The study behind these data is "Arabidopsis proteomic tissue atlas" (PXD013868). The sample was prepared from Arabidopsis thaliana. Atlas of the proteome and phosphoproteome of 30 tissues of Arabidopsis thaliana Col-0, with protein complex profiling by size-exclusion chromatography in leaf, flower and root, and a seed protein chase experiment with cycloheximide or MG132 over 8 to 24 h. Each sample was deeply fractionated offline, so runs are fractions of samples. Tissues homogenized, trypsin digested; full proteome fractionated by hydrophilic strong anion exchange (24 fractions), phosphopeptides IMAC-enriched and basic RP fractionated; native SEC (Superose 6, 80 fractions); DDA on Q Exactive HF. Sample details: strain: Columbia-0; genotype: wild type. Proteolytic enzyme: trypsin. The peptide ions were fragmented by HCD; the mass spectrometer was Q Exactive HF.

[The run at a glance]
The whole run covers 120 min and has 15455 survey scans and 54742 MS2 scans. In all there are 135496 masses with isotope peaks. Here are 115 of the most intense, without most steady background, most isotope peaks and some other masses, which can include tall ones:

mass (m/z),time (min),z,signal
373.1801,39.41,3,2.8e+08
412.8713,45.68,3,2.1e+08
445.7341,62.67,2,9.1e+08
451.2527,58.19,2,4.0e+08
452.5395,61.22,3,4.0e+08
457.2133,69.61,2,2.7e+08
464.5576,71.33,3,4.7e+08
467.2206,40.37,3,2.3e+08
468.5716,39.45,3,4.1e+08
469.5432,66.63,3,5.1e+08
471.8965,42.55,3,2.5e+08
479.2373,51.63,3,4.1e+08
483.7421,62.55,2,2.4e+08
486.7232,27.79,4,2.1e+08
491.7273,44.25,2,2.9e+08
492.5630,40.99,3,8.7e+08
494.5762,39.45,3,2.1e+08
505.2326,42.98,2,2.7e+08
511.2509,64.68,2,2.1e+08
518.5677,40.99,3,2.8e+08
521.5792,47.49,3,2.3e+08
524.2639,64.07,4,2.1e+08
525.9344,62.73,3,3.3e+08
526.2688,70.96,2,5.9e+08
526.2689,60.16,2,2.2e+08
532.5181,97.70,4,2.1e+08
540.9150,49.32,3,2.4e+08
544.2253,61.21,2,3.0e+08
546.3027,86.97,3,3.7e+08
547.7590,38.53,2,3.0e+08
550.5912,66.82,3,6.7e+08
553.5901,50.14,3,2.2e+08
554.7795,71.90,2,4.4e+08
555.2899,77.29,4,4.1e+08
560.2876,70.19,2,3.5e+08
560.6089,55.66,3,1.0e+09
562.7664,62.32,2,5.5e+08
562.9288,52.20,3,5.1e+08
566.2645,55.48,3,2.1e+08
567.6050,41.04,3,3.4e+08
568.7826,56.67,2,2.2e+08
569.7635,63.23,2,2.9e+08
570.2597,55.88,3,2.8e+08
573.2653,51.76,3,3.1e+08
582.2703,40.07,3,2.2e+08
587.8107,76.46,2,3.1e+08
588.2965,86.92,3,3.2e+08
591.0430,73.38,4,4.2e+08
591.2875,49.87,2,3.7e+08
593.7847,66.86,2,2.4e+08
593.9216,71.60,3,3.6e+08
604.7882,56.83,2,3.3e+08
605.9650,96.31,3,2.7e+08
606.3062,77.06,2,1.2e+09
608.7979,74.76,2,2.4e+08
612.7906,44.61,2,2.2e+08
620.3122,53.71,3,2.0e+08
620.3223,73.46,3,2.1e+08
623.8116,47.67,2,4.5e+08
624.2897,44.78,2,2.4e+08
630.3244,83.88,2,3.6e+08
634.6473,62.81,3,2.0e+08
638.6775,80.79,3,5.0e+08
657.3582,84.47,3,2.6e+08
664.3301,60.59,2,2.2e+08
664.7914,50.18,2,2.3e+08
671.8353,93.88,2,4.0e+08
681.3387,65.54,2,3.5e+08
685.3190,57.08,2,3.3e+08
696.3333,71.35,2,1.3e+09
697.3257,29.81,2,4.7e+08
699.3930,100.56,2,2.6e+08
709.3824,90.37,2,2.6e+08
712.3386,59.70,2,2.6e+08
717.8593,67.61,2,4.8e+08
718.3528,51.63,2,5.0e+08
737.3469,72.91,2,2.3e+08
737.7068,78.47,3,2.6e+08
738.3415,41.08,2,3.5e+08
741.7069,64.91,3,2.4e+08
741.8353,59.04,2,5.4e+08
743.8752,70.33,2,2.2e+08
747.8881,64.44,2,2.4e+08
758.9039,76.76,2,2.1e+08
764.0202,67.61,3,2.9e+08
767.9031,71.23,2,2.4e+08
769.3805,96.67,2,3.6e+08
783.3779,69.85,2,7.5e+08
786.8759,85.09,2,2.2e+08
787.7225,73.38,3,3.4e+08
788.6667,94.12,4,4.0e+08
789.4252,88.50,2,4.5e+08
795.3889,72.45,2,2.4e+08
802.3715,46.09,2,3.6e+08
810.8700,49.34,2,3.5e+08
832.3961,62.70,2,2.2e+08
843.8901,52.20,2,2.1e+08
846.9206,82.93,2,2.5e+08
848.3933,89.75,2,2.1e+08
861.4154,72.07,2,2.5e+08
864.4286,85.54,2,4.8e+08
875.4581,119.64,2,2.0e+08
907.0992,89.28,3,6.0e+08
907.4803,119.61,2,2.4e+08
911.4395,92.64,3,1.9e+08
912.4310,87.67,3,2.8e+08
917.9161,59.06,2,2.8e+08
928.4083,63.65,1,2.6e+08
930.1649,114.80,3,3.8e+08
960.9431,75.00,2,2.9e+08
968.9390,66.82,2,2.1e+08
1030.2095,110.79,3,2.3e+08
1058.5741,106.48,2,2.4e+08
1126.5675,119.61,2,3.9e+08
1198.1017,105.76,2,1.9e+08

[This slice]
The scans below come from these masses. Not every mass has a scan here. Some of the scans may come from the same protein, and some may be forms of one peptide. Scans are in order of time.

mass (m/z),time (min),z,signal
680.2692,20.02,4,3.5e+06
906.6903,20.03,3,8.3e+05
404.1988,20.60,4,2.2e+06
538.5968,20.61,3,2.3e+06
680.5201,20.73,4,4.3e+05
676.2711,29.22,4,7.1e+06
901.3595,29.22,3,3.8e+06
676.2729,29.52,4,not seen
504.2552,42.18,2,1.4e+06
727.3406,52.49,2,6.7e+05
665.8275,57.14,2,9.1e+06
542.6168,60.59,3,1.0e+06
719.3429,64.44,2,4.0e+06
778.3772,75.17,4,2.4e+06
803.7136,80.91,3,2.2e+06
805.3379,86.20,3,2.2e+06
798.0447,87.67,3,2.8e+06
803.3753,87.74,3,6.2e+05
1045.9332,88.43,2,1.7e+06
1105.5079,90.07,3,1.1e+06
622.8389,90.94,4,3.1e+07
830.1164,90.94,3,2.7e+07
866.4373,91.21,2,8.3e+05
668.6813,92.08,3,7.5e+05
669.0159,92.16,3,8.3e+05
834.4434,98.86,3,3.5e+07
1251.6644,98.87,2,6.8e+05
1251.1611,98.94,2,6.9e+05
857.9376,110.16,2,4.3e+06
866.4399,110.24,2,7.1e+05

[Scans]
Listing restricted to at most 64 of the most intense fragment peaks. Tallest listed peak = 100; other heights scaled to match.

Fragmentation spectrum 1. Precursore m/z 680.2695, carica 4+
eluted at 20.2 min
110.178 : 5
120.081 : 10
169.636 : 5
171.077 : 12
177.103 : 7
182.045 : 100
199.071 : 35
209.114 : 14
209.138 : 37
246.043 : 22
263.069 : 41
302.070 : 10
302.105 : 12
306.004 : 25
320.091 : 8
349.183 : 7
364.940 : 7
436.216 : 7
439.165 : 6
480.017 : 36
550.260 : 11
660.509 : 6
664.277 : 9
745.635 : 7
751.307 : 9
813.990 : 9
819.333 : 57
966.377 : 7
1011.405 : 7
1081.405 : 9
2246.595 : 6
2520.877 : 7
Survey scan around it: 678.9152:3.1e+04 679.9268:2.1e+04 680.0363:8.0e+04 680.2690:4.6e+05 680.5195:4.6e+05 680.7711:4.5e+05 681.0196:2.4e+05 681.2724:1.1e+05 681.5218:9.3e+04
Peak annotations:
m/z 120.081: imm. F
m/z 199.071: b2-CH4SO
m/z 263.069: b2
m/z 320.091: b3
m/z 349.183: y3
m/z 436.216: y4
m/z 550.260: y5
m/z 751.307: y20+++
m/z 819.333: b14++
m/z 966.377: y9
m/z 1081.405: y10
Leading candidate: DM[+15.9949]GFDDNNNNKNNKDGDDENSSSR (90%)

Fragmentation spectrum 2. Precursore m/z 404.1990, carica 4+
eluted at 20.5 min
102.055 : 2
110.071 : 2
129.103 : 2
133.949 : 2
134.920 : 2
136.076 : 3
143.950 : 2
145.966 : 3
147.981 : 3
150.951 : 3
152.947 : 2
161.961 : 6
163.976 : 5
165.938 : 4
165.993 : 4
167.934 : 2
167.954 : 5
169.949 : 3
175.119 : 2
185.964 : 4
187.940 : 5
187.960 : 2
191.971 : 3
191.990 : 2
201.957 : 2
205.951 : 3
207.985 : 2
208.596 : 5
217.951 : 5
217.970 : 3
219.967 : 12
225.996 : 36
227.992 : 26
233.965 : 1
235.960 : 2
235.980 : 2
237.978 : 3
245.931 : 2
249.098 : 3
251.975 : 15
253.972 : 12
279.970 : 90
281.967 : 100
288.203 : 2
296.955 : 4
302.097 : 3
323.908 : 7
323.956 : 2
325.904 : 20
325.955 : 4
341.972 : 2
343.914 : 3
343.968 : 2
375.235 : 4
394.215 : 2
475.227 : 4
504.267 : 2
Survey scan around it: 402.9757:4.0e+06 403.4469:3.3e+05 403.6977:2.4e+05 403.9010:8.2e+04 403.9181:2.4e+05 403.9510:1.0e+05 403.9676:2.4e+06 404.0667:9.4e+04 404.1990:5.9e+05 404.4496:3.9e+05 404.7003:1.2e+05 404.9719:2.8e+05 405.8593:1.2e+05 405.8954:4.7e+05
Peak annotations:
m/z 102.055: a1
m/z 110.071: imm. H
m/z 175.119: y1
m/z 249.098: b2-H2O
m/z 288.203: y2
m/z 375.235: y3
Leading candidate: EHLEKDKDDESLR (90%)

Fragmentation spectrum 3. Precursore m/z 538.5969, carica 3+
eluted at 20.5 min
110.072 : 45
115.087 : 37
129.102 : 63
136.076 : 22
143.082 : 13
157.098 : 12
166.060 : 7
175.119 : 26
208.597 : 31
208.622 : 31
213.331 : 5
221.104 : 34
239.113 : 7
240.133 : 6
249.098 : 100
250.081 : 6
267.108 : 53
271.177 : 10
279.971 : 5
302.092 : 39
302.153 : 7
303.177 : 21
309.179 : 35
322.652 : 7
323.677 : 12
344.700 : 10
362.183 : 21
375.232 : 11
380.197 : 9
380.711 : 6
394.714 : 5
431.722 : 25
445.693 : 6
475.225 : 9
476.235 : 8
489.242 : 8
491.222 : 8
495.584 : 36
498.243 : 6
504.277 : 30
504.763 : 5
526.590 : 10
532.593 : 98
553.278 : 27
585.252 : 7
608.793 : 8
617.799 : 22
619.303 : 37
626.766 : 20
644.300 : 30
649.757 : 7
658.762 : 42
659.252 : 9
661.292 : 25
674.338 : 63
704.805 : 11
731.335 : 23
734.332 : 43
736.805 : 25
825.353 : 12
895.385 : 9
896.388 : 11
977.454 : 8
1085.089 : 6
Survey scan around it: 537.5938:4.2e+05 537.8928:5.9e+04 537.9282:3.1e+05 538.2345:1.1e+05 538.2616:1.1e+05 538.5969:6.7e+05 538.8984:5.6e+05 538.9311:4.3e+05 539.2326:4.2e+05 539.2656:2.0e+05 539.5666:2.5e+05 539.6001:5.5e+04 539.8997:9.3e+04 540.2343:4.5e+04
Peak annotations:
m/z 110.072: imm. H
m/z 175.119: y1
m/z 239.113: a2
m/z 249.098: b2-H2O
m/z 267.108: b2
m/z 271.177: y2-NH3
m/z 362.183: b3-H2O
m/z 375.232: y3
m/z 380.197: b3
m/z 431.722: y7++
m/z 489.242: b8-H2O++
m/z 491.222: b4-H2O
m/z 495.584: y12+++
m/z 498.243: b8++
m/z 504.277: y4
m/z 532.593: precursor-H2O+++
m/z 553.278: y9++
m/z 608.793: y10-H2O++
m/z 617.799: y10++
m/z 619.303: y5
m/z 674.338: y11++
m/z 734.332: y6
m/z 977.454: y8
Leading candidate: EHLEKDKDDESLR (99%)

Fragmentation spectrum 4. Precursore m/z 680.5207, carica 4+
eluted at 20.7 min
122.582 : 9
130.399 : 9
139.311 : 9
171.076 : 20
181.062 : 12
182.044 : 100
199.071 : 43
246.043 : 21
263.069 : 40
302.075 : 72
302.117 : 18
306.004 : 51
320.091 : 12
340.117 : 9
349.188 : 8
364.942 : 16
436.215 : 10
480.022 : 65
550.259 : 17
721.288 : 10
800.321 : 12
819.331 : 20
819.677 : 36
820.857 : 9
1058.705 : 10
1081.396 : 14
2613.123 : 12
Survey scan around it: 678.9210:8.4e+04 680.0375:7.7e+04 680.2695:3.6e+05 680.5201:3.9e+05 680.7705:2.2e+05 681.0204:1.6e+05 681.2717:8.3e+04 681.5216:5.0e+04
Peak annotations:
m/z 199.071: b2-CH4SO
m/z 263.069: b2
m/z 302.075: b3-H2O
m/z 320.091: b3
m/z 349.188: y3
m/z 436.215: y4
m/z 550.259: y5
m/z 800.321: y21+++
m/z 819.331: b14++
m/z 1081.396: y10
Leading candidate: DM[+15.9949]GFDDNNNNKNNKDGDDENSSSR as its M+1 isotope (85%)

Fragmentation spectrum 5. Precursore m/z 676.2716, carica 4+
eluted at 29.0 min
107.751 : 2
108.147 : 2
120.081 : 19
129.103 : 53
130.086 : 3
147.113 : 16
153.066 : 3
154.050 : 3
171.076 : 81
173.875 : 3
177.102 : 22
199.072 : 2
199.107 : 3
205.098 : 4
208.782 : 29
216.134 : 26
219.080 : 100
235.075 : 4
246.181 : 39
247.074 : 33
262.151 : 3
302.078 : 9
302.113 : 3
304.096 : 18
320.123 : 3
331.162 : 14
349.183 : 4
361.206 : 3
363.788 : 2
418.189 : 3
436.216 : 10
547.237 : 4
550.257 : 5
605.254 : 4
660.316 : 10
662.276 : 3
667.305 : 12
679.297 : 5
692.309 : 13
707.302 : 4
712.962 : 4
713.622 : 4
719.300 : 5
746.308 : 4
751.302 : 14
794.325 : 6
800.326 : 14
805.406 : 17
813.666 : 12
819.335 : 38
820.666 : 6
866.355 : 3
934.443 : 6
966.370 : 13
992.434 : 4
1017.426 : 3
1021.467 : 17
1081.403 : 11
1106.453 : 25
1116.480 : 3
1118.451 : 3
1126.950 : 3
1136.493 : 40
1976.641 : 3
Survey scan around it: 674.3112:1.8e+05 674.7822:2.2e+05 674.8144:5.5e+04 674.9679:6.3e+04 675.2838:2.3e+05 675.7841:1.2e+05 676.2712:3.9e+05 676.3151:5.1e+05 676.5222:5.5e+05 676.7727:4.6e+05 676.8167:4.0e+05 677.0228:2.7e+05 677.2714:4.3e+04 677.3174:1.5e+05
Compared with scan 1, this peptide measures about 15.99 Da lighter. Shared peaks include that scan's y3, y4, y5, y9, y10 and y20+++. Shifted by that mass: that scan's b2 to 247.074, b3 to 304.096.
Peak annotations:
m/z 120.081: imm. F
m/z 219.080: a2
m/z 247.074: b2
m/z 262.151: y2
m/z 304.096: b3
m/z 320.123: internal GFD
m/z 349.183: y3
m/z 436.216: y4
m/z 550.257: y5
m/z 605.254: y11++
m/z 662.276: y12++
m/z 679.297: y6
m/z 712.962: y19+++
m/z 719.300: y13++
m/z 751.302: y20+++
m/z 794.325: y7
m/z 800.326: y21+++
m/z 819.335: y22+++
m/z 966.370: y9
m/z 1081.403: y10
Leading candidate: DMGFDDNNNNKNNKDGDDENSSSR (99%)
Probably co-isolated: SKDSELSEDDVK/2 at m/z 676.31, with y1 147.113, b2 216.134, y2 246.181, b3 331.162, y3 361.206, b5 547.237, b6 660.316, y6 692.309, y9 1021.467, b10 1106.453, y10 1136.493

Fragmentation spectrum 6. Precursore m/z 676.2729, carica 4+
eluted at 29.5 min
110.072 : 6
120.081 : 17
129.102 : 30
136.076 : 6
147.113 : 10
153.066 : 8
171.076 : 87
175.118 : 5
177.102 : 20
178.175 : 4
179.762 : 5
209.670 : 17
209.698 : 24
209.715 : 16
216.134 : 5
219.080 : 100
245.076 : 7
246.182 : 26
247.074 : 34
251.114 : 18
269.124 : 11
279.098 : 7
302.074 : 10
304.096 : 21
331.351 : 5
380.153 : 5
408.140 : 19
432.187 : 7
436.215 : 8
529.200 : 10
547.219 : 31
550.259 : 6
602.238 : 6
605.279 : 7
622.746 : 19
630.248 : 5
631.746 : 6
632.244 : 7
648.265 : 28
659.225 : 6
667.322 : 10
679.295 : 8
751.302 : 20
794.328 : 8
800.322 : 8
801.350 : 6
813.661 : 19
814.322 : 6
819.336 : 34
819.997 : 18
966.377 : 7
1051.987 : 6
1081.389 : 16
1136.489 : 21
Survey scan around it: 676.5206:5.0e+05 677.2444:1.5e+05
The same precursor as scan 5. Recurring here: scan 5's y5, y6, y7, y9, y10, y20+++, y21+++ and y22+++.
Peak annotations:
m/z 120.081: imm. F
m/z 175.118: y1
m/z 219.080: a2
m/z 247.074: b2
m/z 304.096: b3
m/z 436.215: y4
m/z 550.259: y5
m/z 679.295: y6
m/z 751.302: y20+++
m/z 794.328: y7
m/z 800.322: y21+++
m/z 814.322: b22+++
m/z 819.336: y22+++
m/z 966.377: y9
m/z 1081.389: y10
Leading candidate: DMGFDDNNNNKNNKDGDDENSSSR (90%)

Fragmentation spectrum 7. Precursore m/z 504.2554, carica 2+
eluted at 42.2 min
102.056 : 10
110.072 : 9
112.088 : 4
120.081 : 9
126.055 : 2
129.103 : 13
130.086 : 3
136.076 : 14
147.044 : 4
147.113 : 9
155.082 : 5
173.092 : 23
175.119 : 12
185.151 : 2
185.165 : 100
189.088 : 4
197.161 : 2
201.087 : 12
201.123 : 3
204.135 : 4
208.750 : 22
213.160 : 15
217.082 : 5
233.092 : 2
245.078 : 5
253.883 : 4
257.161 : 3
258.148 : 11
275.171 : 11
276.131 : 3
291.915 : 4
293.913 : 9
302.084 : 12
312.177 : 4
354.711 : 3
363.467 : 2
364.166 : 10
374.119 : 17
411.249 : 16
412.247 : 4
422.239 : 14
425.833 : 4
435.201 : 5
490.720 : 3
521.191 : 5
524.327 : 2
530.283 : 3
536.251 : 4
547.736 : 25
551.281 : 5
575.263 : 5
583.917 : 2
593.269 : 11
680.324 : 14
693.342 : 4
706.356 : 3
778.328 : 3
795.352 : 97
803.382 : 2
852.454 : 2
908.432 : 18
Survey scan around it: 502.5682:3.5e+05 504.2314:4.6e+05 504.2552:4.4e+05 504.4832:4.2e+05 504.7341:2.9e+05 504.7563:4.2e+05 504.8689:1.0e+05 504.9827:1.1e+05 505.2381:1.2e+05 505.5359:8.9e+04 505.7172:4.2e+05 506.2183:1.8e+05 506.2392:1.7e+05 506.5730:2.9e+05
Peak annotations:
m/z 102.056: imm. E
m/z 120.081: imm. F
m/z 129.103: y1-H2O
m/z 130.086: y1-NH3
m/z 147.113: y1
m/z 185.165: a2
m/z 213.160: b2
m/z 217.082: internal DE-CO
m/z 245.078: internal DE
m/z 257.161: y2-H2O
m/z 258.148: y2-NH3
m/z 275.171: y2
m/z 374.119: internal DEE
m/z 422.239: y3
m/z 521.191: internal DEEF
m/z 551.281: y4
m/z 680.324: y5
m/z 778.328: y6-NH3
m/z 795.352: y6
m/z 908.432: y7
Leading candidate: VIDEEFQK (99%)

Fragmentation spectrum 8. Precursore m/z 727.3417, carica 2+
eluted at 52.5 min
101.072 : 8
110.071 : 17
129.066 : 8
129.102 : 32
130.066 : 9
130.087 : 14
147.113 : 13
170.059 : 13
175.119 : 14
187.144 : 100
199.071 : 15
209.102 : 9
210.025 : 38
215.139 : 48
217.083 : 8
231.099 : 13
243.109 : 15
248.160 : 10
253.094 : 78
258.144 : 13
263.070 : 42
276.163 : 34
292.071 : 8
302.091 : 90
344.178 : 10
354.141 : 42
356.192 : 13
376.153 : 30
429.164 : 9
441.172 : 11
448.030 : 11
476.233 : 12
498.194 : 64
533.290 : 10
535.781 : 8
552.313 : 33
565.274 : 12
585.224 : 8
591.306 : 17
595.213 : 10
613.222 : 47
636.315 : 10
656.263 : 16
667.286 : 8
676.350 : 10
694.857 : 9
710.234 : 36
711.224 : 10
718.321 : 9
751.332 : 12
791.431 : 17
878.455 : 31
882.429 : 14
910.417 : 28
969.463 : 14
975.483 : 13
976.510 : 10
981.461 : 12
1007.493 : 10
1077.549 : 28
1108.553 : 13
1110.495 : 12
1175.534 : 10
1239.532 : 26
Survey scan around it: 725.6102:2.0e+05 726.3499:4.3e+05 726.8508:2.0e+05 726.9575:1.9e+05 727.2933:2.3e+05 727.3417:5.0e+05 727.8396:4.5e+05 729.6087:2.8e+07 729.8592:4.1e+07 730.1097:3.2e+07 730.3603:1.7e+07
Peak annotations:
m/z 129.102: y1-H2O
m/z 130.087: y1-NH3
m/z 147.113: y1
m/z 187.144: a2
m/z 215.139: b2
m/z 258.144: y2-H2O
m/z 344.178: b3
m/z 476.233: y4
m/z 676.350: y6
m/z 718.321: precursor-H2O++
m/z 910.417: y8
m/z 981.461: y9
m/z 1110.495: y10
m/z 1175.534: y11-CH4SO
m/z 1239.532: y11
Leading candidate: TLEEASM[+15.9949]SLAEEK (99%)

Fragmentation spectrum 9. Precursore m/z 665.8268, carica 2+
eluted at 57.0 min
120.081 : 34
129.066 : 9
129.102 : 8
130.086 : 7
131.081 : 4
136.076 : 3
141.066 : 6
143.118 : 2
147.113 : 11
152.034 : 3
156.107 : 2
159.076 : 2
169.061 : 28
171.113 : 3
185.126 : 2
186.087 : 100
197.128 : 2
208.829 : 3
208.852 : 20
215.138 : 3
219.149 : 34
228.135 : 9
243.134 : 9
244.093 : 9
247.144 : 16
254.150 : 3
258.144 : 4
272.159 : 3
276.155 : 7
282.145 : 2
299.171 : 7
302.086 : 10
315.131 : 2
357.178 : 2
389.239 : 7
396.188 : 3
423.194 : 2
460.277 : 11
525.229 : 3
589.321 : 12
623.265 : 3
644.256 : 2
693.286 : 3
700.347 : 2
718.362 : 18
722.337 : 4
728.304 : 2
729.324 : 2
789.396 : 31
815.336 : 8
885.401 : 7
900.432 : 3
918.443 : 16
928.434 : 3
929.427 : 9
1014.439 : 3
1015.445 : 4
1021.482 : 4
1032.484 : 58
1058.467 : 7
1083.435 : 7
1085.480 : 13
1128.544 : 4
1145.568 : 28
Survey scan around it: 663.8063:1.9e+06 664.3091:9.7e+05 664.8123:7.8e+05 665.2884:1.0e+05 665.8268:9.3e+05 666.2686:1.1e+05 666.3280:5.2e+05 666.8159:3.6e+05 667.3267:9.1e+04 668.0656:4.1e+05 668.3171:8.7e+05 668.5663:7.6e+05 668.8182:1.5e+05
Peak annotations:
m/z 129.102: y1-H2O
m/z 130.086: y1-NH3
m/z 147.113: y1
m/z 169.061: b2-NH3
m/z 185.126: internal AL
m/z 186.087: b2
m/z 215.138: internal LE-CO
m/z 228.135: internal IN
m/z 243.134: internal LE
m/z 244.093: internal NE
m/z 258.144: y2-H2O
m/z 276.155: y2
m/z 282.145: b3-NH3
m/z 299.171: b3
m/z 315.131: internal NEA
m/z 357.178: internal INE
m/z 389.239: y3
m/z 396.188: b4-NH3
m/z 460.277: y4
m/z 525.229: b5-NH3
m/z 589.321: y5
m/z 700.347: y6-H2O
m/z 718.362: y6
m/z 789.396: y7
m/z 900.432: y8-H2O
m/z 918.443: y8
m/z 1032.484: y9
m/z 1128.544: y10-NH3
m/z 1145.568: y10
Leading candidate: GQINEAEEALEK (99%)
Probably co-isolated: FVAEYVEAM[+15.9949]EK/2 at m/z 666.31, with b2 247.144, y3 423.194, y6 722.337, y7 885.401, y8 1014.439, y9 1085.480

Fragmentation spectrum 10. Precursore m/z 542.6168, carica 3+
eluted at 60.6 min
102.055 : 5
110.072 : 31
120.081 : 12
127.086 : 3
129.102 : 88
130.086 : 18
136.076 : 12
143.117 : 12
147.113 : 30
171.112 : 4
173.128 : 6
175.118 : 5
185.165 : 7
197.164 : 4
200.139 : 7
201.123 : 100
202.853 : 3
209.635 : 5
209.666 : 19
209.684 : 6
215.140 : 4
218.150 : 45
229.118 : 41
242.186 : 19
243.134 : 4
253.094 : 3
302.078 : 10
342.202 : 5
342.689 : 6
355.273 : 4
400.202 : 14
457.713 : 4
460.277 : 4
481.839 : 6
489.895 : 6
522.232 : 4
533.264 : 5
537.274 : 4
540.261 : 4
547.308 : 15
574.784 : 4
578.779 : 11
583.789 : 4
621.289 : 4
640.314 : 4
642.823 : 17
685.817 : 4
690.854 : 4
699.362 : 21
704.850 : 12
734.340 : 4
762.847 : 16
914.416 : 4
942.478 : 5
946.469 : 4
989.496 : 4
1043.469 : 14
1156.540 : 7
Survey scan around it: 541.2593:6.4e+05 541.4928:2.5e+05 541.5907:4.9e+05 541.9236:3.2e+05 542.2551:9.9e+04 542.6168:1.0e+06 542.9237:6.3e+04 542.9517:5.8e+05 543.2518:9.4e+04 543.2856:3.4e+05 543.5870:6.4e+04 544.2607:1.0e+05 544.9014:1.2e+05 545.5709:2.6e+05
Peak annotations:
m/z 102.055: imm. E
m/z 110.072: imm. H
m/z 129.102: y1-H2O
m/z 130.086: y1-NH3
m/z 147.113: y1
m/z 200.139: y2-H2O
m/z 201.123: a2
m/z 215.140: internal IE-CO
m/z 218.150: y2
m/z 229.118: b2
m/z 242.186: internal LK
m/z 243.134: internal IE
m/z 253.094: internal DH
m/z 342.202: b3
m/z 342.689: y6++
m/z 355.273: internal ILK
m/z 400.202: y7++
m/z 457.713: y8++
m/z 460.277: y4
m/z 522.232: y9++
m/z 547.308: y5
m/z 574.784: b10-H2O++
m/z 578.779: y10++
m/z 583.789: b10++
m/z 642.823: y11++
m/z 690.854: y12-NH3++
m/z 699.362: y12++
m/z 704.850: b12++
m/z 914.416: y8
m/z 942.478: b8
m/z 1043.469: y9
m/z 1156.540: y10
Leading candidate: DILKIEDDHSLEAK (99%)

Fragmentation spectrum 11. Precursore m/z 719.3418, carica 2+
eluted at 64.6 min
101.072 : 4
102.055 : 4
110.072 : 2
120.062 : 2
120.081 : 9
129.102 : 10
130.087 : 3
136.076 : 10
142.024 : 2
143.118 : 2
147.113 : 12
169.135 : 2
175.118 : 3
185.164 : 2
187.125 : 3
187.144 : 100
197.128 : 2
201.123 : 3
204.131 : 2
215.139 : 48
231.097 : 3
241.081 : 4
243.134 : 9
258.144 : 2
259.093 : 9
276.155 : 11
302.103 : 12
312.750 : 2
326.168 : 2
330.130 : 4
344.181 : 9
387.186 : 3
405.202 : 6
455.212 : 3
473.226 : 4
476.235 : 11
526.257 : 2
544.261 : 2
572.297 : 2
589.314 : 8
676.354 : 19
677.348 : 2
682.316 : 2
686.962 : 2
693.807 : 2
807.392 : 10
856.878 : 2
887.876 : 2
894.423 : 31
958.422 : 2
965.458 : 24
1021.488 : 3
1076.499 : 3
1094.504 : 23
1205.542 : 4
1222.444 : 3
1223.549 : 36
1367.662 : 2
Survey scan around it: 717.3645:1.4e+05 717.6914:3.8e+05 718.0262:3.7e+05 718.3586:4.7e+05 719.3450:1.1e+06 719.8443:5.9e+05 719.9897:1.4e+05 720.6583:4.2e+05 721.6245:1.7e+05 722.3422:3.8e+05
Relative to scan 8, the neutral mass is about 16.00 Da lighter. Shared peaks include that scan's b2, b3, y1, y4 and y6. Shifted by that mass: that scan's y8 to 894.423, y9 to 965.458, y10 to 1094.504, y11 to 1223.549.
Peak annotations:
m/z 102.055: imm. E
m/z 129.102: y1-H2O
m/z 130.087: y1-NH3
m/z 147.113: y1
m/z 187.144: a2
m/z 197.128: b2-H2O
m/z 201.123: internal SL
m/z 215.139: b2
m/z 231.097: internal EE-CO
m/z 241.081: internal EE-H2O
m/z 243.134: internal LE
m/z 258.144: y2-H2O
m/z 259.093: internal EE
m/z 276.155: y2
m/z 326.168: b3-H2O
m/z 330.130: internal EEA
m/z 344.181: b3
m/z 387.186: y3-H2O
m/z 405.202: y3
m/z 455.212: b4-H2O
m/z 473.226: b4
m/z 476.235: y4
m/z 526.257: b5-H2O
m/z 544.261: b5
m/z 572.297: y5-NH3
m/z 589.314: y5
m/z 676.354: y6
m/z 807.392: y7
m/z 894.423: y8
m/z 965.458: y9
m/z 1076.499: y10-H2O
m/z 1094.504: y10
m/z 1205.542: y11-H2O
m/z 1223.549: y11
Leading candidate: TLEEASMSLAEEK (99%)

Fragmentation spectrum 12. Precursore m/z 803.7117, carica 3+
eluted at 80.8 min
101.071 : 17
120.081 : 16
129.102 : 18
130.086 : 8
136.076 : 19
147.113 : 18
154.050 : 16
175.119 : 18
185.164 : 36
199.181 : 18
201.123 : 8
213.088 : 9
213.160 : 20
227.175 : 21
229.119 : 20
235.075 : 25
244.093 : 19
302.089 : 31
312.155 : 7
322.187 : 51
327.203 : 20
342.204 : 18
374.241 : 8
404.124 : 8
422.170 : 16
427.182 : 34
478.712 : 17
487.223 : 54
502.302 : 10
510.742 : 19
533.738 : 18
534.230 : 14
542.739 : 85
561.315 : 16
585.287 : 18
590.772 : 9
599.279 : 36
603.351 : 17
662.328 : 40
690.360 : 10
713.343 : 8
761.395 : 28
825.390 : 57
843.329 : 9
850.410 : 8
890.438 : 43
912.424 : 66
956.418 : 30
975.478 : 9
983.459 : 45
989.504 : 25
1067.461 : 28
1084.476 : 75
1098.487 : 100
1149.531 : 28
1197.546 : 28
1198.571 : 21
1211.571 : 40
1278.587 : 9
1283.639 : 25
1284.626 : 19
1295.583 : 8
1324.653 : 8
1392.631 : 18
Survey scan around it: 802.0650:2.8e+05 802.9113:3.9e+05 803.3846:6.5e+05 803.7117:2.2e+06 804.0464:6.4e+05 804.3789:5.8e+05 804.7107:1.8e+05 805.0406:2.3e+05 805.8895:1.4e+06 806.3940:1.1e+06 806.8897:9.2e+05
Peak annotations:
m/z 101.071: imm. Q
m/z 129.102: y1-H2O
m/z 130.086: y1-NH3
m/z 136.076: imm. Y
m/z 147.113: y1
m/z 199.181: internal IL-CO
m/z 201.123: internal DL-CO
m/z 227.175: internal IL
m/z 229.119: internal DL
m/z 235.075: b2
m/z 342.204: internal ILD
m/z 374.241: y3
m/z 422.170: b7++
m/z 478.712: b8++
m/z 502.302: y4
m/z 533.738: b9-H2O++
m/z 534.230: b9-NH3++
m/z 542.739: b9++
m/z 590.772: b10-NH3++
m/z 599.279: b10++
m/z 662.328: y5
m/z 713.343: b12++
m/z 825.390: y6
m/z 843.329: b7
m/z 912.424: y7
m/z 956.418: b8
m/z 983.459: y8
m/z 1067.461: b9-NH3
m/z 1084.476: b9
m/z 1098.487: y9
m/z 1197.546: b10
m/z 1211.571: y10
m/z 1324.653: y11
Leading candidate: SM[+15.9949]EDLHNLQILDASYC[+57.0215]QNLK as its M+1 isotope (99%)

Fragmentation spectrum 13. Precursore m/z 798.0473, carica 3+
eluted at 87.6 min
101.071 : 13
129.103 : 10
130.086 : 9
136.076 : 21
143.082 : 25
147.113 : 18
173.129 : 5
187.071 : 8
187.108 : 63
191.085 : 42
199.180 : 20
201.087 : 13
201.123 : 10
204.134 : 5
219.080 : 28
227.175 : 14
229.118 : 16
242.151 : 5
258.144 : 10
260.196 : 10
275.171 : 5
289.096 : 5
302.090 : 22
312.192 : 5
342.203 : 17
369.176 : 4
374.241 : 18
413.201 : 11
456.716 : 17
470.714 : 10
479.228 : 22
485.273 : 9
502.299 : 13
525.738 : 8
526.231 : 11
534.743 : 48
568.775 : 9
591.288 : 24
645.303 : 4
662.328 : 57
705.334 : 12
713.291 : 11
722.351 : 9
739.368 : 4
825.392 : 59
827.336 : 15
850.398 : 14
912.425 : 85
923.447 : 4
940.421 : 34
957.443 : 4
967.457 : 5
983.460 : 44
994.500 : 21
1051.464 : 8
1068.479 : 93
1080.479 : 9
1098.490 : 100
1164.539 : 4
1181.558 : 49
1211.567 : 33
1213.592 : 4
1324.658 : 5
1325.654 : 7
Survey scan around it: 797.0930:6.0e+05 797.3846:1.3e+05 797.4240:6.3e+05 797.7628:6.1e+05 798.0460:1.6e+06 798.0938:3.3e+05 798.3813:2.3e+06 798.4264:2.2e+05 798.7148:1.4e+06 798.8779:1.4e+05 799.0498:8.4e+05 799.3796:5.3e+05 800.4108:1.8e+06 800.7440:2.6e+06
Peak annotations:
m/z 101.071: imm. Q
m/z 129.103: y1-H2O
m/z 130.086: y1-NH3
m/z 136.076: imm. Y
m/z 147.113: y1
m/z 187.071: internal DA
m/z 191.085: a2
m/z 199.180: internal IL-CO
m/z 201.123: internal DL-CO
m/z 219.080: b2
m/z 227.175: internal IL
m/z 229.118: internal DL
m/z 242.151: internal LQ
m/z 260.196: y2
m/z 289.096: internal C[+57.0215]Q
m/z 342.203: internal ILD
m/z 374.241: y3
m/z 413.201: y6++
m/z 456.716: y7++
m/z 470.714: b8++
m/z 485.273: y4-NH3
m/z 502.299: y4
m/z 525.738: b9-H2O++
m/z 526.231: b9-NH3++
m/z 534.743: b9++
m/z 591.288: b10++
m/z 645.303: y5-NH3
m/z 662.328: y5
m/z 705.334: b12++
m/z 713.291: b6
m/z 825.392: y6
m/z 827.336: b7
m/z 912.425: y7
m/z 940.421: b8
m/z 983.460: y8
m/z 1068.479: b9
m/z 1080.479: y9-H2O
m/z 1098.490: y9
m/z 1164.539: b10-NH3
m/z 1181.558: b10
m/z 1211.567: y10
m/z 1324.658: y11
m/z 1325.654: y11 13C
Leading candidate: SMEDLHNLQILDASYC[+57.0215]QNLK (99%)

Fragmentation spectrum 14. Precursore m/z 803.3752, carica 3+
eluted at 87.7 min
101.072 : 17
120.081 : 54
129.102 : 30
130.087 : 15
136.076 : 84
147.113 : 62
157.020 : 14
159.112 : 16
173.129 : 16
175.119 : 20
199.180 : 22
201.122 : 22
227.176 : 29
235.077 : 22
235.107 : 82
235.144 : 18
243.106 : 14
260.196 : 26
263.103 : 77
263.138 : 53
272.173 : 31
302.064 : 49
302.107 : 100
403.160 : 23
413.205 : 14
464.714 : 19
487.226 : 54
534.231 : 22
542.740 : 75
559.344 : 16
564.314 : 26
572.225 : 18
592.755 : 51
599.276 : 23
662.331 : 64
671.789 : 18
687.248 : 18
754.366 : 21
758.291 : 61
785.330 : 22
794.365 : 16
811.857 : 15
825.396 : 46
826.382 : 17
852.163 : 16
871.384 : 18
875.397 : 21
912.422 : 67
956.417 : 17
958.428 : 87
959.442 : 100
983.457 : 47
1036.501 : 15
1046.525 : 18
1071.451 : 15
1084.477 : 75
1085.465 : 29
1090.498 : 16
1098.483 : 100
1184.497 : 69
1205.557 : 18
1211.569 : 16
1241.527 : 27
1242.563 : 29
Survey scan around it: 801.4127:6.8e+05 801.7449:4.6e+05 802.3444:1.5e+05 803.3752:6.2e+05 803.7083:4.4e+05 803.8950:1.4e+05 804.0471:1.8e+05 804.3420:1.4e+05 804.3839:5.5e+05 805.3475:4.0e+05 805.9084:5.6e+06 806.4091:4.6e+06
Against scan 13, the neutral mass is about 15.98 Da heavier. Recurring here: scan 13's y2, y5, y6, y6++, y7, y8, y9 and y10. Moved by the same mass, divided by the ion's charge: that scan's b8 to 956.417, b9 to 1084.477, b9++ to 542.740, b10++ to 599.276.
Peak annotations:
m/z 101.072: imm. Q
m/z 129.102: y1-H2O
m/z 130.087: y1-NH3
m/z 136.076: imm. Y
m/z 147.113: y1
m/z 235.077: b2
m/z 260.196: y2
m/z 413.205: y6++
m/z 534.231: b9-NH3++
m/z 542.740: b9++
m/z 599.276: b10++
m/z 662.331: y5
m/z 825.396: y6
m/z 912.422: y7
m/z 956.417: b8
m/z 983.457: y8
m/z 1084.477: b9
m/z 1098.483: y9
m/z 1211.569: y10
Leading candidate: SM[+15.9949]EDLHNLQILDASYC[+57.0215]QNLK (99%)

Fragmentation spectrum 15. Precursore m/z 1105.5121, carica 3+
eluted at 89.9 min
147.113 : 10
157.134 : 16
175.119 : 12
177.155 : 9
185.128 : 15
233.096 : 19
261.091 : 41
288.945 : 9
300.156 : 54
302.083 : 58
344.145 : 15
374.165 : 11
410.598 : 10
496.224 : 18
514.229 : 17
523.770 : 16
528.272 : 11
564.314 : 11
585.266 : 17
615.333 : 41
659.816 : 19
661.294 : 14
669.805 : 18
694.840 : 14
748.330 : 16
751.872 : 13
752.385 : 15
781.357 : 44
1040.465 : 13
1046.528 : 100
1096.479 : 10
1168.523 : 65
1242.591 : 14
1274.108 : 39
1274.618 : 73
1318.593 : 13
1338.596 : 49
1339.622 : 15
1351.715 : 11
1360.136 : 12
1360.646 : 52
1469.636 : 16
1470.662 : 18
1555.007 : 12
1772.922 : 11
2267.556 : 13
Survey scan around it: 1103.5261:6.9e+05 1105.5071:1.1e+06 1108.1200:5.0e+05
Peak annotations:
m/z 175.119: y1
m/z 233.096: a2
m/z 261.091: b2
m/z 300.156: internal TTP
m/z 514.229: b5-H2O
m/z 661.294: b6-H2O
m/z 669.805: y12++
m/z 748.330: b7-H2O
m/z 781.357: y7
m/z 1040.465: y18++
m/z 1096.479: y19-NH3++
m/z 1338.596: y12
m/z 1469.636: y13
Leading candidate: EMLGTFSPQLEPYNHVMPEETTPSGM[+15.9949]FAR as its M+2 isotope (80%); or EMLGTFSPQ[+0.9840]LEPYNHVMPEETTPSGM[+15.9949]FAR as its M+1 isotope (5%)
Deamidation and a 13C precursor both add about 1 Da.

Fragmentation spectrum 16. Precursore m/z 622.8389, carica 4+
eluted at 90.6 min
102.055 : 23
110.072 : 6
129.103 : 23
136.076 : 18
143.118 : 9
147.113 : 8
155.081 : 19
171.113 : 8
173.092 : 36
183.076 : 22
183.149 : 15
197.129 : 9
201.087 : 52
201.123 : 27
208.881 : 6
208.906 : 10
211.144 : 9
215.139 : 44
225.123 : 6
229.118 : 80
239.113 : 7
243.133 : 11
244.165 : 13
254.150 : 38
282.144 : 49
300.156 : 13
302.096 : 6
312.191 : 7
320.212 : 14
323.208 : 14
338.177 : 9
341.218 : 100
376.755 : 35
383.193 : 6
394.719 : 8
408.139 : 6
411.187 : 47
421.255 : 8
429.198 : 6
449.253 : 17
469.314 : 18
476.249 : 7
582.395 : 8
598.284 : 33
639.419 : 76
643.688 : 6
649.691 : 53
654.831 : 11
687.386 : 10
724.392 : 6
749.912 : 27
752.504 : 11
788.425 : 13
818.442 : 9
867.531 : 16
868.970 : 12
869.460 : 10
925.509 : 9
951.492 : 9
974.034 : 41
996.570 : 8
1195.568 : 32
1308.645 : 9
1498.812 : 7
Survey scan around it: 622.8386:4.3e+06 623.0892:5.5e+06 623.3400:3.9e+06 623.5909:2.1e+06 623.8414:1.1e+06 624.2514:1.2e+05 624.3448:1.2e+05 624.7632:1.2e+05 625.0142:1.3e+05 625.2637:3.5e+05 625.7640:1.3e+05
Peak annotations:
m/z 102.055: a1
m/z 110.072: imm. H
m/z 129.103: y1-H2O
m/z 136.076: imm. Y
m/z 147.113: y1
m/z 171.113: y3++
m/z 173.092: a2
m/z 183.076: b2-H2O
m/z 183.149: internal LP-CO
m/z 197.129: internal LT-H2O
m/z 201.087: b2
m/z 201.123: internal VE-CO
m/z 211.144: internal LP
m/z 215.139: internal LT
m/z 225.123: internal EL-H2O
m/z 229.118: internal VE
m/z 239.113: internal TH
m/z 243.133: internal EL
m/z 244.165: y2
m/z 282.144: b3-H2O
m/z 300.156: b3
m/z 312.191: internal PLT
m/z 320.212: y6++
m/z 323.208: y3-H2O
m/z 341.218: y3
m/z 376.755: y7++
m/z 408.139: internal YED
m/z 411.187: b4-H2O
m/z 429.198: b4
m/z 449.253: internal PLTH
m/z 469.314: y4
m/z 582.395: y5
m/z 639.419: y6
m/z 649.691: y17+++
m/z 687.386: y18+++
m/z 749.912: y13++
m/z 752.504: y7
m/z 818.442: y14++
m/z 867.531: y8
m/z 868.970: y15++
m/z 925.509: y16++
m/z 974.034: y17++
m/z 996.570: y9
m/z 1498.812: y13
Leading candidate: EAVELPLTHPELYEDIGIKPPK (99%)

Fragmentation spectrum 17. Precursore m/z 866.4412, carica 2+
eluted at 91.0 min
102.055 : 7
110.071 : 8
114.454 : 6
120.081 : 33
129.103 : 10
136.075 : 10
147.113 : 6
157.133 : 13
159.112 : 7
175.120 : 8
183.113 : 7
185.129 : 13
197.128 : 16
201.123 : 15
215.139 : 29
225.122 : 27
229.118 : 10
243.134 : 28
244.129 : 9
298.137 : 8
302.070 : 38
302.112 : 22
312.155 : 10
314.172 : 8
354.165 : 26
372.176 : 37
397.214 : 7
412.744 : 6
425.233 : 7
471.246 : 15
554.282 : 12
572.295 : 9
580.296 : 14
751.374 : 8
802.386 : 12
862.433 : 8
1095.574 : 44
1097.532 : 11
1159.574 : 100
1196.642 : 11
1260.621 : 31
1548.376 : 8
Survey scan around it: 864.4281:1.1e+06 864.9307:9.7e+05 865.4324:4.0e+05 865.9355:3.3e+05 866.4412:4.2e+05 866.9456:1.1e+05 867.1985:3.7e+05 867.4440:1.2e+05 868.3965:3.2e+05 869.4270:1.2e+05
Peak annotations:
m/z 102.055: a1
m/z 175.120: y1
m/z 183.113: internal VT-H2O
m/z 201.123: internal VT
m/z 215.139: a2
m/z 225.122: b2-H2O
m/z 229.118: internal EV
m/z 243.134: b2
m/z 354.165: b3-H2O
m/z 372.176: b3
m/z 471.246: b4
m/z 554.282: b5-H2O
m/z 572.295: b5
m/z 580.296: y10++
m/z 862.433: y7
m/z 1095.574: y10-CH4SO
m/z 1159.574: y10
m/z 1260.621: y11
Leading candidate: EIEVTPAEVAEQLM[+15.9949]R as its M+1 isotope (85%)

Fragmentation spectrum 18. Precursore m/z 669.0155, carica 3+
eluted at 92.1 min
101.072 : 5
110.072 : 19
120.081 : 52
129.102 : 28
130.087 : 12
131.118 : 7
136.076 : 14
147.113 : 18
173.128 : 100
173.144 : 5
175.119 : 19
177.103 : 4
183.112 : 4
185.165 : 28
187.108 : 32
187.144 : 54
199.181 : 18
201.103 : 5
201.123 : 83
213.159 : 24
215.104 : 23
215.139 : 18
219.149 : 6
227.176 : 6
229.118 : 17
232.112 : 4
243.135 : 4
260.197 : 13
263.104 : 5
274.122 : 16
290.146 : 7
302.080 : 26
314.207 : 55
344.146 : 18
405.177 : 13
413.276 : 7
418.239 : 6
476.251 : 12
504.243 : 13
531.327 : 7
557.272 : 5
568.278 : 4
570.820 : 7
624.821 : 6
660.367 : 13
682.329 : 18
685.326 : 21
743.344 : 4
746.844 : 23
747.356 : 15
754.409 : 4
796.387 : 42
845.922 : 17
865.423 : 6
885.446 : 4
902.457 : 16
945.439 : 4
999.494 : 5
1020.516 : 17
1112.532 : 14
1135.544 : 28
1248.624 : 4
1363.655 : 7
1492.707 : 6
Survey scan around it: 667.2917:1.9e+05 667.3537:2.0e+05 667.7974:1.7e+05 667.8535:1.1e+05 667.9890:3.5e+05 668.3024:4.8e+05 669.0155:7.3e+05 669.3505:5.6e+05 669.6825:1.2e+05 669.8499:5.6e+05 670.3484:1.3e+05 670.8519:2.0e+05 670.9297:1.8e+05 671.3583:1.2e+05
Peak annotations:
m/z 173.128: a2
m/z 175.119: y1
m/z 183.112: b2-H2O
m/z 185.165: internal LV-CO
m/z 199.181: internal IL-CO
m/z 201.123: b2
m/z 213.159: internal LV
m/z 215.139: internal IE-CO
m/z 227.176: internal IL
m/z 229.118: internal VE
m/z 243.135: internal IE
m/z 290.146: y2
m/z 314.207: b3
m/z 344.146: internal VED
m/z 413.276: b4
m/z 418.239: y3
m/z 531.327: y4
m/z 568.278: y9++
m/z 624.821: y10++
m/z 660.367: y5
m/z 682.329: y11++
m/z 746.844: y12++
m/z 796.387: y13++
m/z 845.922: y14++
m/z 902.457: y15++
m/z 1020.516: y8
m/z 1135.544: y9
m/z 1248.624: y10
m/z 1363.655: y11
m/z 1492.707: y12
Leading candidate: SILVVEDIDC[+57.0215]SIELKDR as its M+1 isotope (99%)

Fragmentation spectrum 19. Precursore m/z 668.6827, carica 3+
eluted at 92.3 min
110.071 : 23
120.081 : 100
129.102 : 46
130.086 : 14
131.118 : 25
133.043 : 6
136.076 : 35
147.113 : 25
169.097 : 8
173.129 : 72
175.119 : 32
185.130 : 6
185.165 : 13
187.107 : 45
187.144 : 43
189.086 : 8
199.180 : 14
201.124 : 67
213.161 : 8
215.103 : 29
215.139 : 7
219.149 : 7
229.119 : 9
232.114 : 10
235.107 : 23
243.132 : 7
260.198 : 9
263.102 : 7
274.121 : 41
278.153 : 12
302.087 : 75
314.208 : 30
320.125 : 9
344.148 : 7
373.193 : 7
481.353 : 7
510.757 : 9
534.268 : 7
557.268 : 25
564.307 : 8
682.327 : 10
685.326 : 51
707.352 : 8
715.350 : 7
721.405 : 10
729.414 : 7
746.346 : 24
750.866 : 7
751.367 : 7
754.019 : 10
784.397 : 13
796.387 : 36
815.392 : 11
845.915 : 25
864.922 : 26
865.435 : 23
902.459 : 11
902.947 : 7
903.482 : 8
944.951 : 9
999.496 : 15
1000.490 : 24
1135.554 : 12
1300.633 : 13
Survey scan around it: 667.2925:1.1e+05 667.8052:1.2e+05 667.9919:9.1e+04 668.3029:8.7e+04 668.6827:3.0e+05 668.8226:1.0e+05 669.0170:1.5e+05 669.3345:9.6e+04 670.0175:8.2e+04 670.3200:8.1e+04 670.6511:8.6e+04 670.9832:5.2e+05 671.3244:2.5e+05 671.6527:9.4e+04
Peak annotations:
m/z 133.043: imm. C(cam)
m/z 173.129: a2
m/z 175.119: y1
m/z 201.124: b2
m/z 314.208: b3
m/z 344.148: internal VED
m/z 510.757: y8++
m/z 682.327: y11++
m/z 796.387: y13++
m/z 845.915: y14++
m/z 902.459: y15++
m/z 1135.554: y9
Leading candidate: SILVVEDIDC[+57.0215]SIELKDR (90%)

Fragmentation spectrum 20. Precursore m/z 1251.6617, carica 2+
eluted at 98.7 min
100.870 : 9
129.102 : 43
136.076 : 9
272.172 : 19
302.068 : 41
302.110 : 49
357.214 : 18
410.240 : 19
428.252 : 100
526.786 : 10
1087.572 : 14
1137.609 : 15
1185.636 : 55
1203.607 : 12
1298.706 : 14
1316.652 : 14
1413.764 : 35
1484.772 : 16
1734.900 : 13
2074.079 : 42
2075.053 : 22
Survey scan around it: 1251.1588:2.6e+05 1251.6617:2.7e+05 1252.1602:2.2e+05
Peak annotations:
m/z 129.102: y1-H2O
m/z 136.076: imm. Y
m/z 357.214: b3
m/z 410.240: b4-H2O
m/z 428.252: b4
m/z 1185.636: y11
m/z 1203.607: b11
m/z 1298.706: y12
m/z 1316.652: b12
m/z 1413.764: y13
m/z 1484.772: y14
m/z 1734.900: y16
m/z 2074.079: y19
Leading candidate: VEKAPLESYADIGGLEAQIQEIK as its M+1 isotope (90%)

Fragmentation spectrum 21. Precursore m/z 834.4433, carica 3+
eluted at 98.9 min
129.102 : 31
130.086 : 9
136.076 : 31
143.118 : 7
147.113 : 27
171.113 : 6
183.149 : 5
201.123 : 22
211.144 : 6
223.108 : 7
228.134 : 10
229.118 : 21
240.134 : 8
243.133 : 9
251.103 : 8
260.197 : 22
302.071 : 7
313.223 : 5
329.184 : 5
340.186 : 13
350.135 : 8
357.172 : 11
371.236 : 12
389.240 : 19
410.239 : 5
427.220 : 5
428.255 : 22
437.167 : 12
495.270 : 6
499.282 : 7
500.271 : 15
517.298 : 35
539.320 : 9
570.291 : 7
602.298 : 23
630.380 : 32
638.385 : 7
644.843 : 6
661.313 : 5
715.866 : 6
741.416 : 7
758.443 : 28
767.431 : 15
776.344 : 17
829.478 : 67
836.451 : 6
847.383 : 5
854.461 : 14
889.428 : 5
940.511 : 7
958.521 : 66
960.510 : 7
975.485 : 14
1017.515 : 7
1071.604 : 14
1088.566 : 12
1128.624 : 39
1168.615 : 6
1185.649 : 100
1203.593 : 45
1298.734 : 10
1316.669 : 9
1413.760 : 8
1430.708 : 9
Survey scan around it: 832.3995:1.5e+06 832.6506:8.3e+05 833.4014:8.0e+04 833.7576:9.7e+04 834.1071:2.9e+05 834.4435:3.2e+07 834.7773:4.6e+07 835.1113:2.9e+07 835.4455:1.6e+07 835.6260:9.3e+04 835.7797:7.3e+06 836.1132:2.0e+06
Peak annotations:
m/z 129.102: y1-H2O
m/z 130.086: y1-NH3
m/z 136.076: imm. Y
m/z 143.118: internal IG-CO
m/z 147.113: y1
m/z 171.113: internal IG
m/z 183.149: internal PL-CO
m/z 201.123: a2
m/z 211.144: internal PL
m/z 223.108: internal SY-CO
m/z 228.134: internal IGG
m/z 229.118: b2
m/z 243.133: internal LE
m/z 251.103: internal SY
m/z 260.197: y2
m/z 329.184: internal EKA
m/z 340.186: b3-NH3
m/z 350.135: internal YAD
m/z 389.240: y3
m/z 410.239: b4-H2O
m/z 427.220: internal PLES
m/z 428.255: b4
m/z 437.167: internal SYAD
m/z 499.282: y4-H2O
m/z 500.271: y4-NH3
m/z 517.298: y4
m/z 602.298: b11++
m/z 630.380: y5
m/z 638.385: b6
m/z 715.866: b14++
m/z 741.416: y6-NH3
m/z 758.443: y6
m/z 767.431: b7
m/z 829.478: y7
m/z 836.451: b8-H2O
m/z 854.461: b8
m/z 940.511: y8-H2O
m/z 958.521: y8
m/z 1071.604: y9
m/z 1088.566: b10
m/z 1128.624: y10
m/z 1168.615: y11-NH3
m/z 1185.649: y11
m/z 1203.593: b11
m/z 1298.734: y12
m/z 1316.669: b12
m/z 1413.760: y13
m/z 1430.708: b14
Leading candidate: VEKAPLESYADIGGLEAQIQEIK (99%)

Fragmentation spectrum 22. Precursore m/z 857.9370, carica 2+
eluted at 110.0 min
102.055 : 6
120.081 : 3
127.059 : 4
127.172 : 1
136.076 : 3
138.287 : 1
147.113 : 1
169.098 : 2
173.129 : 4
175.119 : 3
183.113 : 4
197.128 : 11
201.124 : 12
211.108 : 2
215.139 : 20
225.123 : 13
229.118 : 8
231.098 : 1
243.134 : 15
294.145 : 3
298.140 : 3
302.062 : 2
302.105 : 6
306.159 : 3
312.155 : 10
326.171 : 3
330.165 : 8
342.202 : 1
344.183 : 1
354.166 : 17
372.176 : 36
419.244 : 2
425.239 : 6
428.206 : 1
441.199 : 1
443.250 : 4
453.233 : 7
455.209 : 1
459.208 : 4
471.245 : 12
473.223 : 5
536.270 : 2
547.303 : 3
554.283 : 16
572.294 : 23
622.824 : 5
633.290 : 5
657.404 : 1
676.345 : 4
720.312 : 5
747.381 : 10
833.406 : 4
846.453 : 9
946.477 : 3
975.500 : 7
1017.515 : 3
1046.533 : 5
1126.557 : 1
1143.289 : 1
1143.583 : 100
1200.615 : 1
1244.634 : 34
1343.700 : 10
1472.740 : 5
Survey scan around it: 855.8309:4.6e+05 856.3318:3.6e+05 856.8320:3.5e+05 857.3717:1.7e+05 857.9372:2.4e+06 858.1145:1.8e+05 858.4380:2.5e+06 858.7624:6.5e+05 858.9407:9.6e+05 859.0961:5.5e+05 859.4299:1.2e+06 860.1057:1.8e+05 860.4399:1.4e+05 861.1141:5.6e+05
Peak annotations:
m/z 102.055: a1
m/z 169.098: internal PA
m/z 173.129: internal VT-CO
m/z 175.119: y1
m/z 183.113: internal VT-H2O
m/z 201.124: internal VT
m/z 211.108: internal EV-H2O
m/z 215.139: a2
m/z 225.123: b2-H2O
m/z 229.118: internal EV
m/z 243.134: b2
m/z 298.140: internal PAE
m/z 306.159: y2
m/z 312.155: internal EVT-H2O
m/z 330.165: internal EVT
m/z 342.202: internal IEV
m/z 344.183: a3
m/z 354.166: b3-H2O
m/z 372.176: b3
m/z 419.244: y3
m/z 443.250: a4
m/z 453.233: b4-H2O
m/z 471.245: b4
m/z 547.303: y4
m/z 554.283: b5-H2O
m/z 572.294: b5
m/z 622.824: y11++
m/z 676.345: y5
m/z 747.381: y6
m/z 846.453: y7
m/z 975.500: y8
m/z 1046.533: y9
m/z 1126.557: y10-NH3
m/z 1143.583: y10
m/z 1244.634: y11
m/z 1343.700: y12
m/z 1472.740: y13
Leading candidate: EIEVTPAEVAEQLMR (99%)

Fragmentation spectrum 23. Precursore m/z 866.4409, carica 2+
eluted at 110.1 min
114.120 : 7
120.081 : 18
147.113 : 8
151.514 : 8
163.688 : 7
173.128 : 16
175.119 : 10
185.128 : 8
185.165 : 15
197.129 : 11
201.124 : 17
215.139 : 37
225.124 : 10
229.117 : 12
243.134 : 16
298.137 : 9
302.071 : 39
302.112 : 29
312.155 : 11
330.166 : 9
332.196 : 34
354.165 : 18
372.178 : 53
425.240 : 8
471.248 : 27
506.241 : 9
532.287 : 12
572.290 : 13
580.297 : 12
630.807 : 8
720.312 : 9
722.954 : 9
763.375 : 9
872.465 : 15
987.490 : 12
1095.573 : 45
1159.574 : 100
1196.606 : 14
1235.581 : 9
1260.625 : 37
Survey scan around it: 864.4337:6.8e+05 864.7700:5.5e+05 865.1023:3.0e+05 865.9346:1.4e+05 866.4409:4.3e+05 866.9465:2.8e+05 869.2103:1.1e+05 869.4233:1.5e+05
Peak annotations:
m/z 173.128: internal VT-CO
m/z 175.119: y1
m/z 201.124: internal VT
m/z 215.139: a2
m/z 225.124: b2-H2O
m/z 229.117: internal EV
m/z 243.134: b2
m/z 298.137: internal PAE
m/z 312.155: internal EVT-H2O
m/z 330.166: internal EVT
m/z 354.165: b3-H2O
m/z 372.178: b3
m/z 471.248: b4
m/z 572.290: b5
m/z 580.297: y10++
m/z 630.807: y11++
m/z 763.375: y6
m/z 1095.573: y10-CH4SO
m/z 1159.574: y10
m/z 1260.625: y11
Leading candidate: EIEVTPAEVAEQLM[+15.9949]R as its M+1 isotope (80%)

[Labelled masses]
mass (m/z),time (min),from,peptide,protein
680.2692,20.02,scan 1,DM[+15.9949]GFDDNNNNKNNKDGDDENSSSR,GDI1
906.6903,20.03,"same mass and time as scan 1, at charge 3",DM[+15.9949]GFDDNNNNKNNKDGDDENSSSR,GDI1
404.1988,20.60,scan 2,EHLEKDKDDESLR,GDI1
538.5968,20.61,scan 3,EHLEKDKDDESLR,GDI1
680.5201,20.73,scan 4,DM[+15.9949]GFDDNNNNKNNKDGDDENSSSR as its M+1 isotope,GDI1
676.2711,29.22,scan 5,DMGFDDNNNNKNNKDGDDENSSSR,GDI1
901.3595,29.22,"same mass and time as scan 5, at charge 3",DMGFDDNNNNKNNKDGDDENSSSR,GDI1
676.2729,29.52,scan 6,DMGFDDNNNNKNNKDGDDENSSSR,GDI1
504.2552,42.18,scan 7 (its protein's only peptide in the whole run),VIDEEFQK,hypothetical protein (A0A7G2DQB3) (rests on one peptide)
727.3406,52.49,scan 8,TLEEASM[+15.9949]SLAEEK,NET1D
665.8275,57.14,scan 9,GQINEAEEALEK,NET1D
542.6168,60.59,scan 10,DILKIEDDHSLEAK,NET1D
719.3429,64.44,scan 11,TLEEASMSLAEEK,NET1D
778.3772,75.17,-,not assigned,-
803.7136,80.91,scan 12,SM[+15.9949]EDLHNLQILDASYC[+57.0215]QNLK as its M+1 isotope,hypothetical protein (A0A7G2ET34)
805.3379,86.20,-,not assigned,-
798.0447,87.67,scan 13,SMEDLHNLQILDASYC[+57.0215]QNLK,hypothetical protein (A0A7G2ET34)
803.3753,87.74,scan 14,SM[+15.9949]EDLHNLQILDASYC[+57.0215]QNLK,hypothetical protein (A0A7G2ET34)
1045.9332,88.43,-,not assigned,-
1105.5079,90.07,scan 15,EMLGTFSPQLEPYNHVMPEETTPSGM[+15.9949]FAR as its M+2 isotope (uncertain),GDI1
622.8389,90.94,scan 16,EAVELPLTHPELYEDIGIKPPK,RPT2A (or a close relative)
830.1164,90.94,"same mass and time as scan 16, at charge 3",EAVELPLTHPELYEDIGIKPPK,RPT2A (or a close relative)
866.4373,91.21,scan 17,EIEVTPAEVAEQLM[+15.9949]R as its M+1 isotope,hypothetical protein (A0A7G2ET34)
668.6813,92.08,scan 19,SILVVEDIDC[+57.0215]SIELKDR,hypothetical protein (A0A7G2ET34)
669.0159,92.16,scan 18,SILVVEDIDC[+57.0215]SIELKDR as its M+1 isotope,hypothetical protein (A0A7G2ET34)
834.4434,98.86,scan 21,VEKAPLESYADIGGLEAQIQEIK,RPT2A (or a close relative)
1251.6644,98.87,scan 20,VEKAPLESYADIGGLEAQIQEIK as its M+1 isotope,RPT2A (or a close relative)
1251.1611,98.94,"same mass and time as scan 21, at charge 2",VEKAPLESYADIGGLEAQIQEIK,RPT2A (or a close relative)
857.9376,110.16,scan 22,EIEVTPAEVAEQLMR,hypothetical protein (A0A7G2ET34)
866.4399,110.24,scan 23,EIEVTPAEVAEQLM[+15.9949]R as its M+1 isotope (uncertain),"hypothetical protein (A0A7G2ET34), if the peptide is right"

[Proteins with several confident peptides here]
- Scans 1, 2, 3, 4, 5, 6 and 15: 3 peptides of Rho GDP-dissociation inhibitor 1 (GDI1, Q9SFC6). These scans cover residues 9-32, 72-84 and 179-207 of its 240 residues.
- Scans 8, 9, 10 and 11: 3 peptides of Protein NETWORKED 1D (NET1D, F4HZB5). These scans cover residues 696-708, 1507-1520 and 1602-1613 of its 1733 residues.
- Scans 12, 13, 14, 17, 18, 19 and 22: 3 peptides of hypothetical protein (AT9943_LOCUS13293, A0A7G2ET34). These scans cover residues 300-316, 411-425 and 1059-1078 of its 1306 residues. Scan 23 may belong here too.
- Scans 16, 20 and 21: 2 peptides of 26S proteasome regulatory subunit 4 homolog A (RPT2A, Q9SZD4). These scans cover residues 179-223 of its 443 residues. Each could also come from a close relative.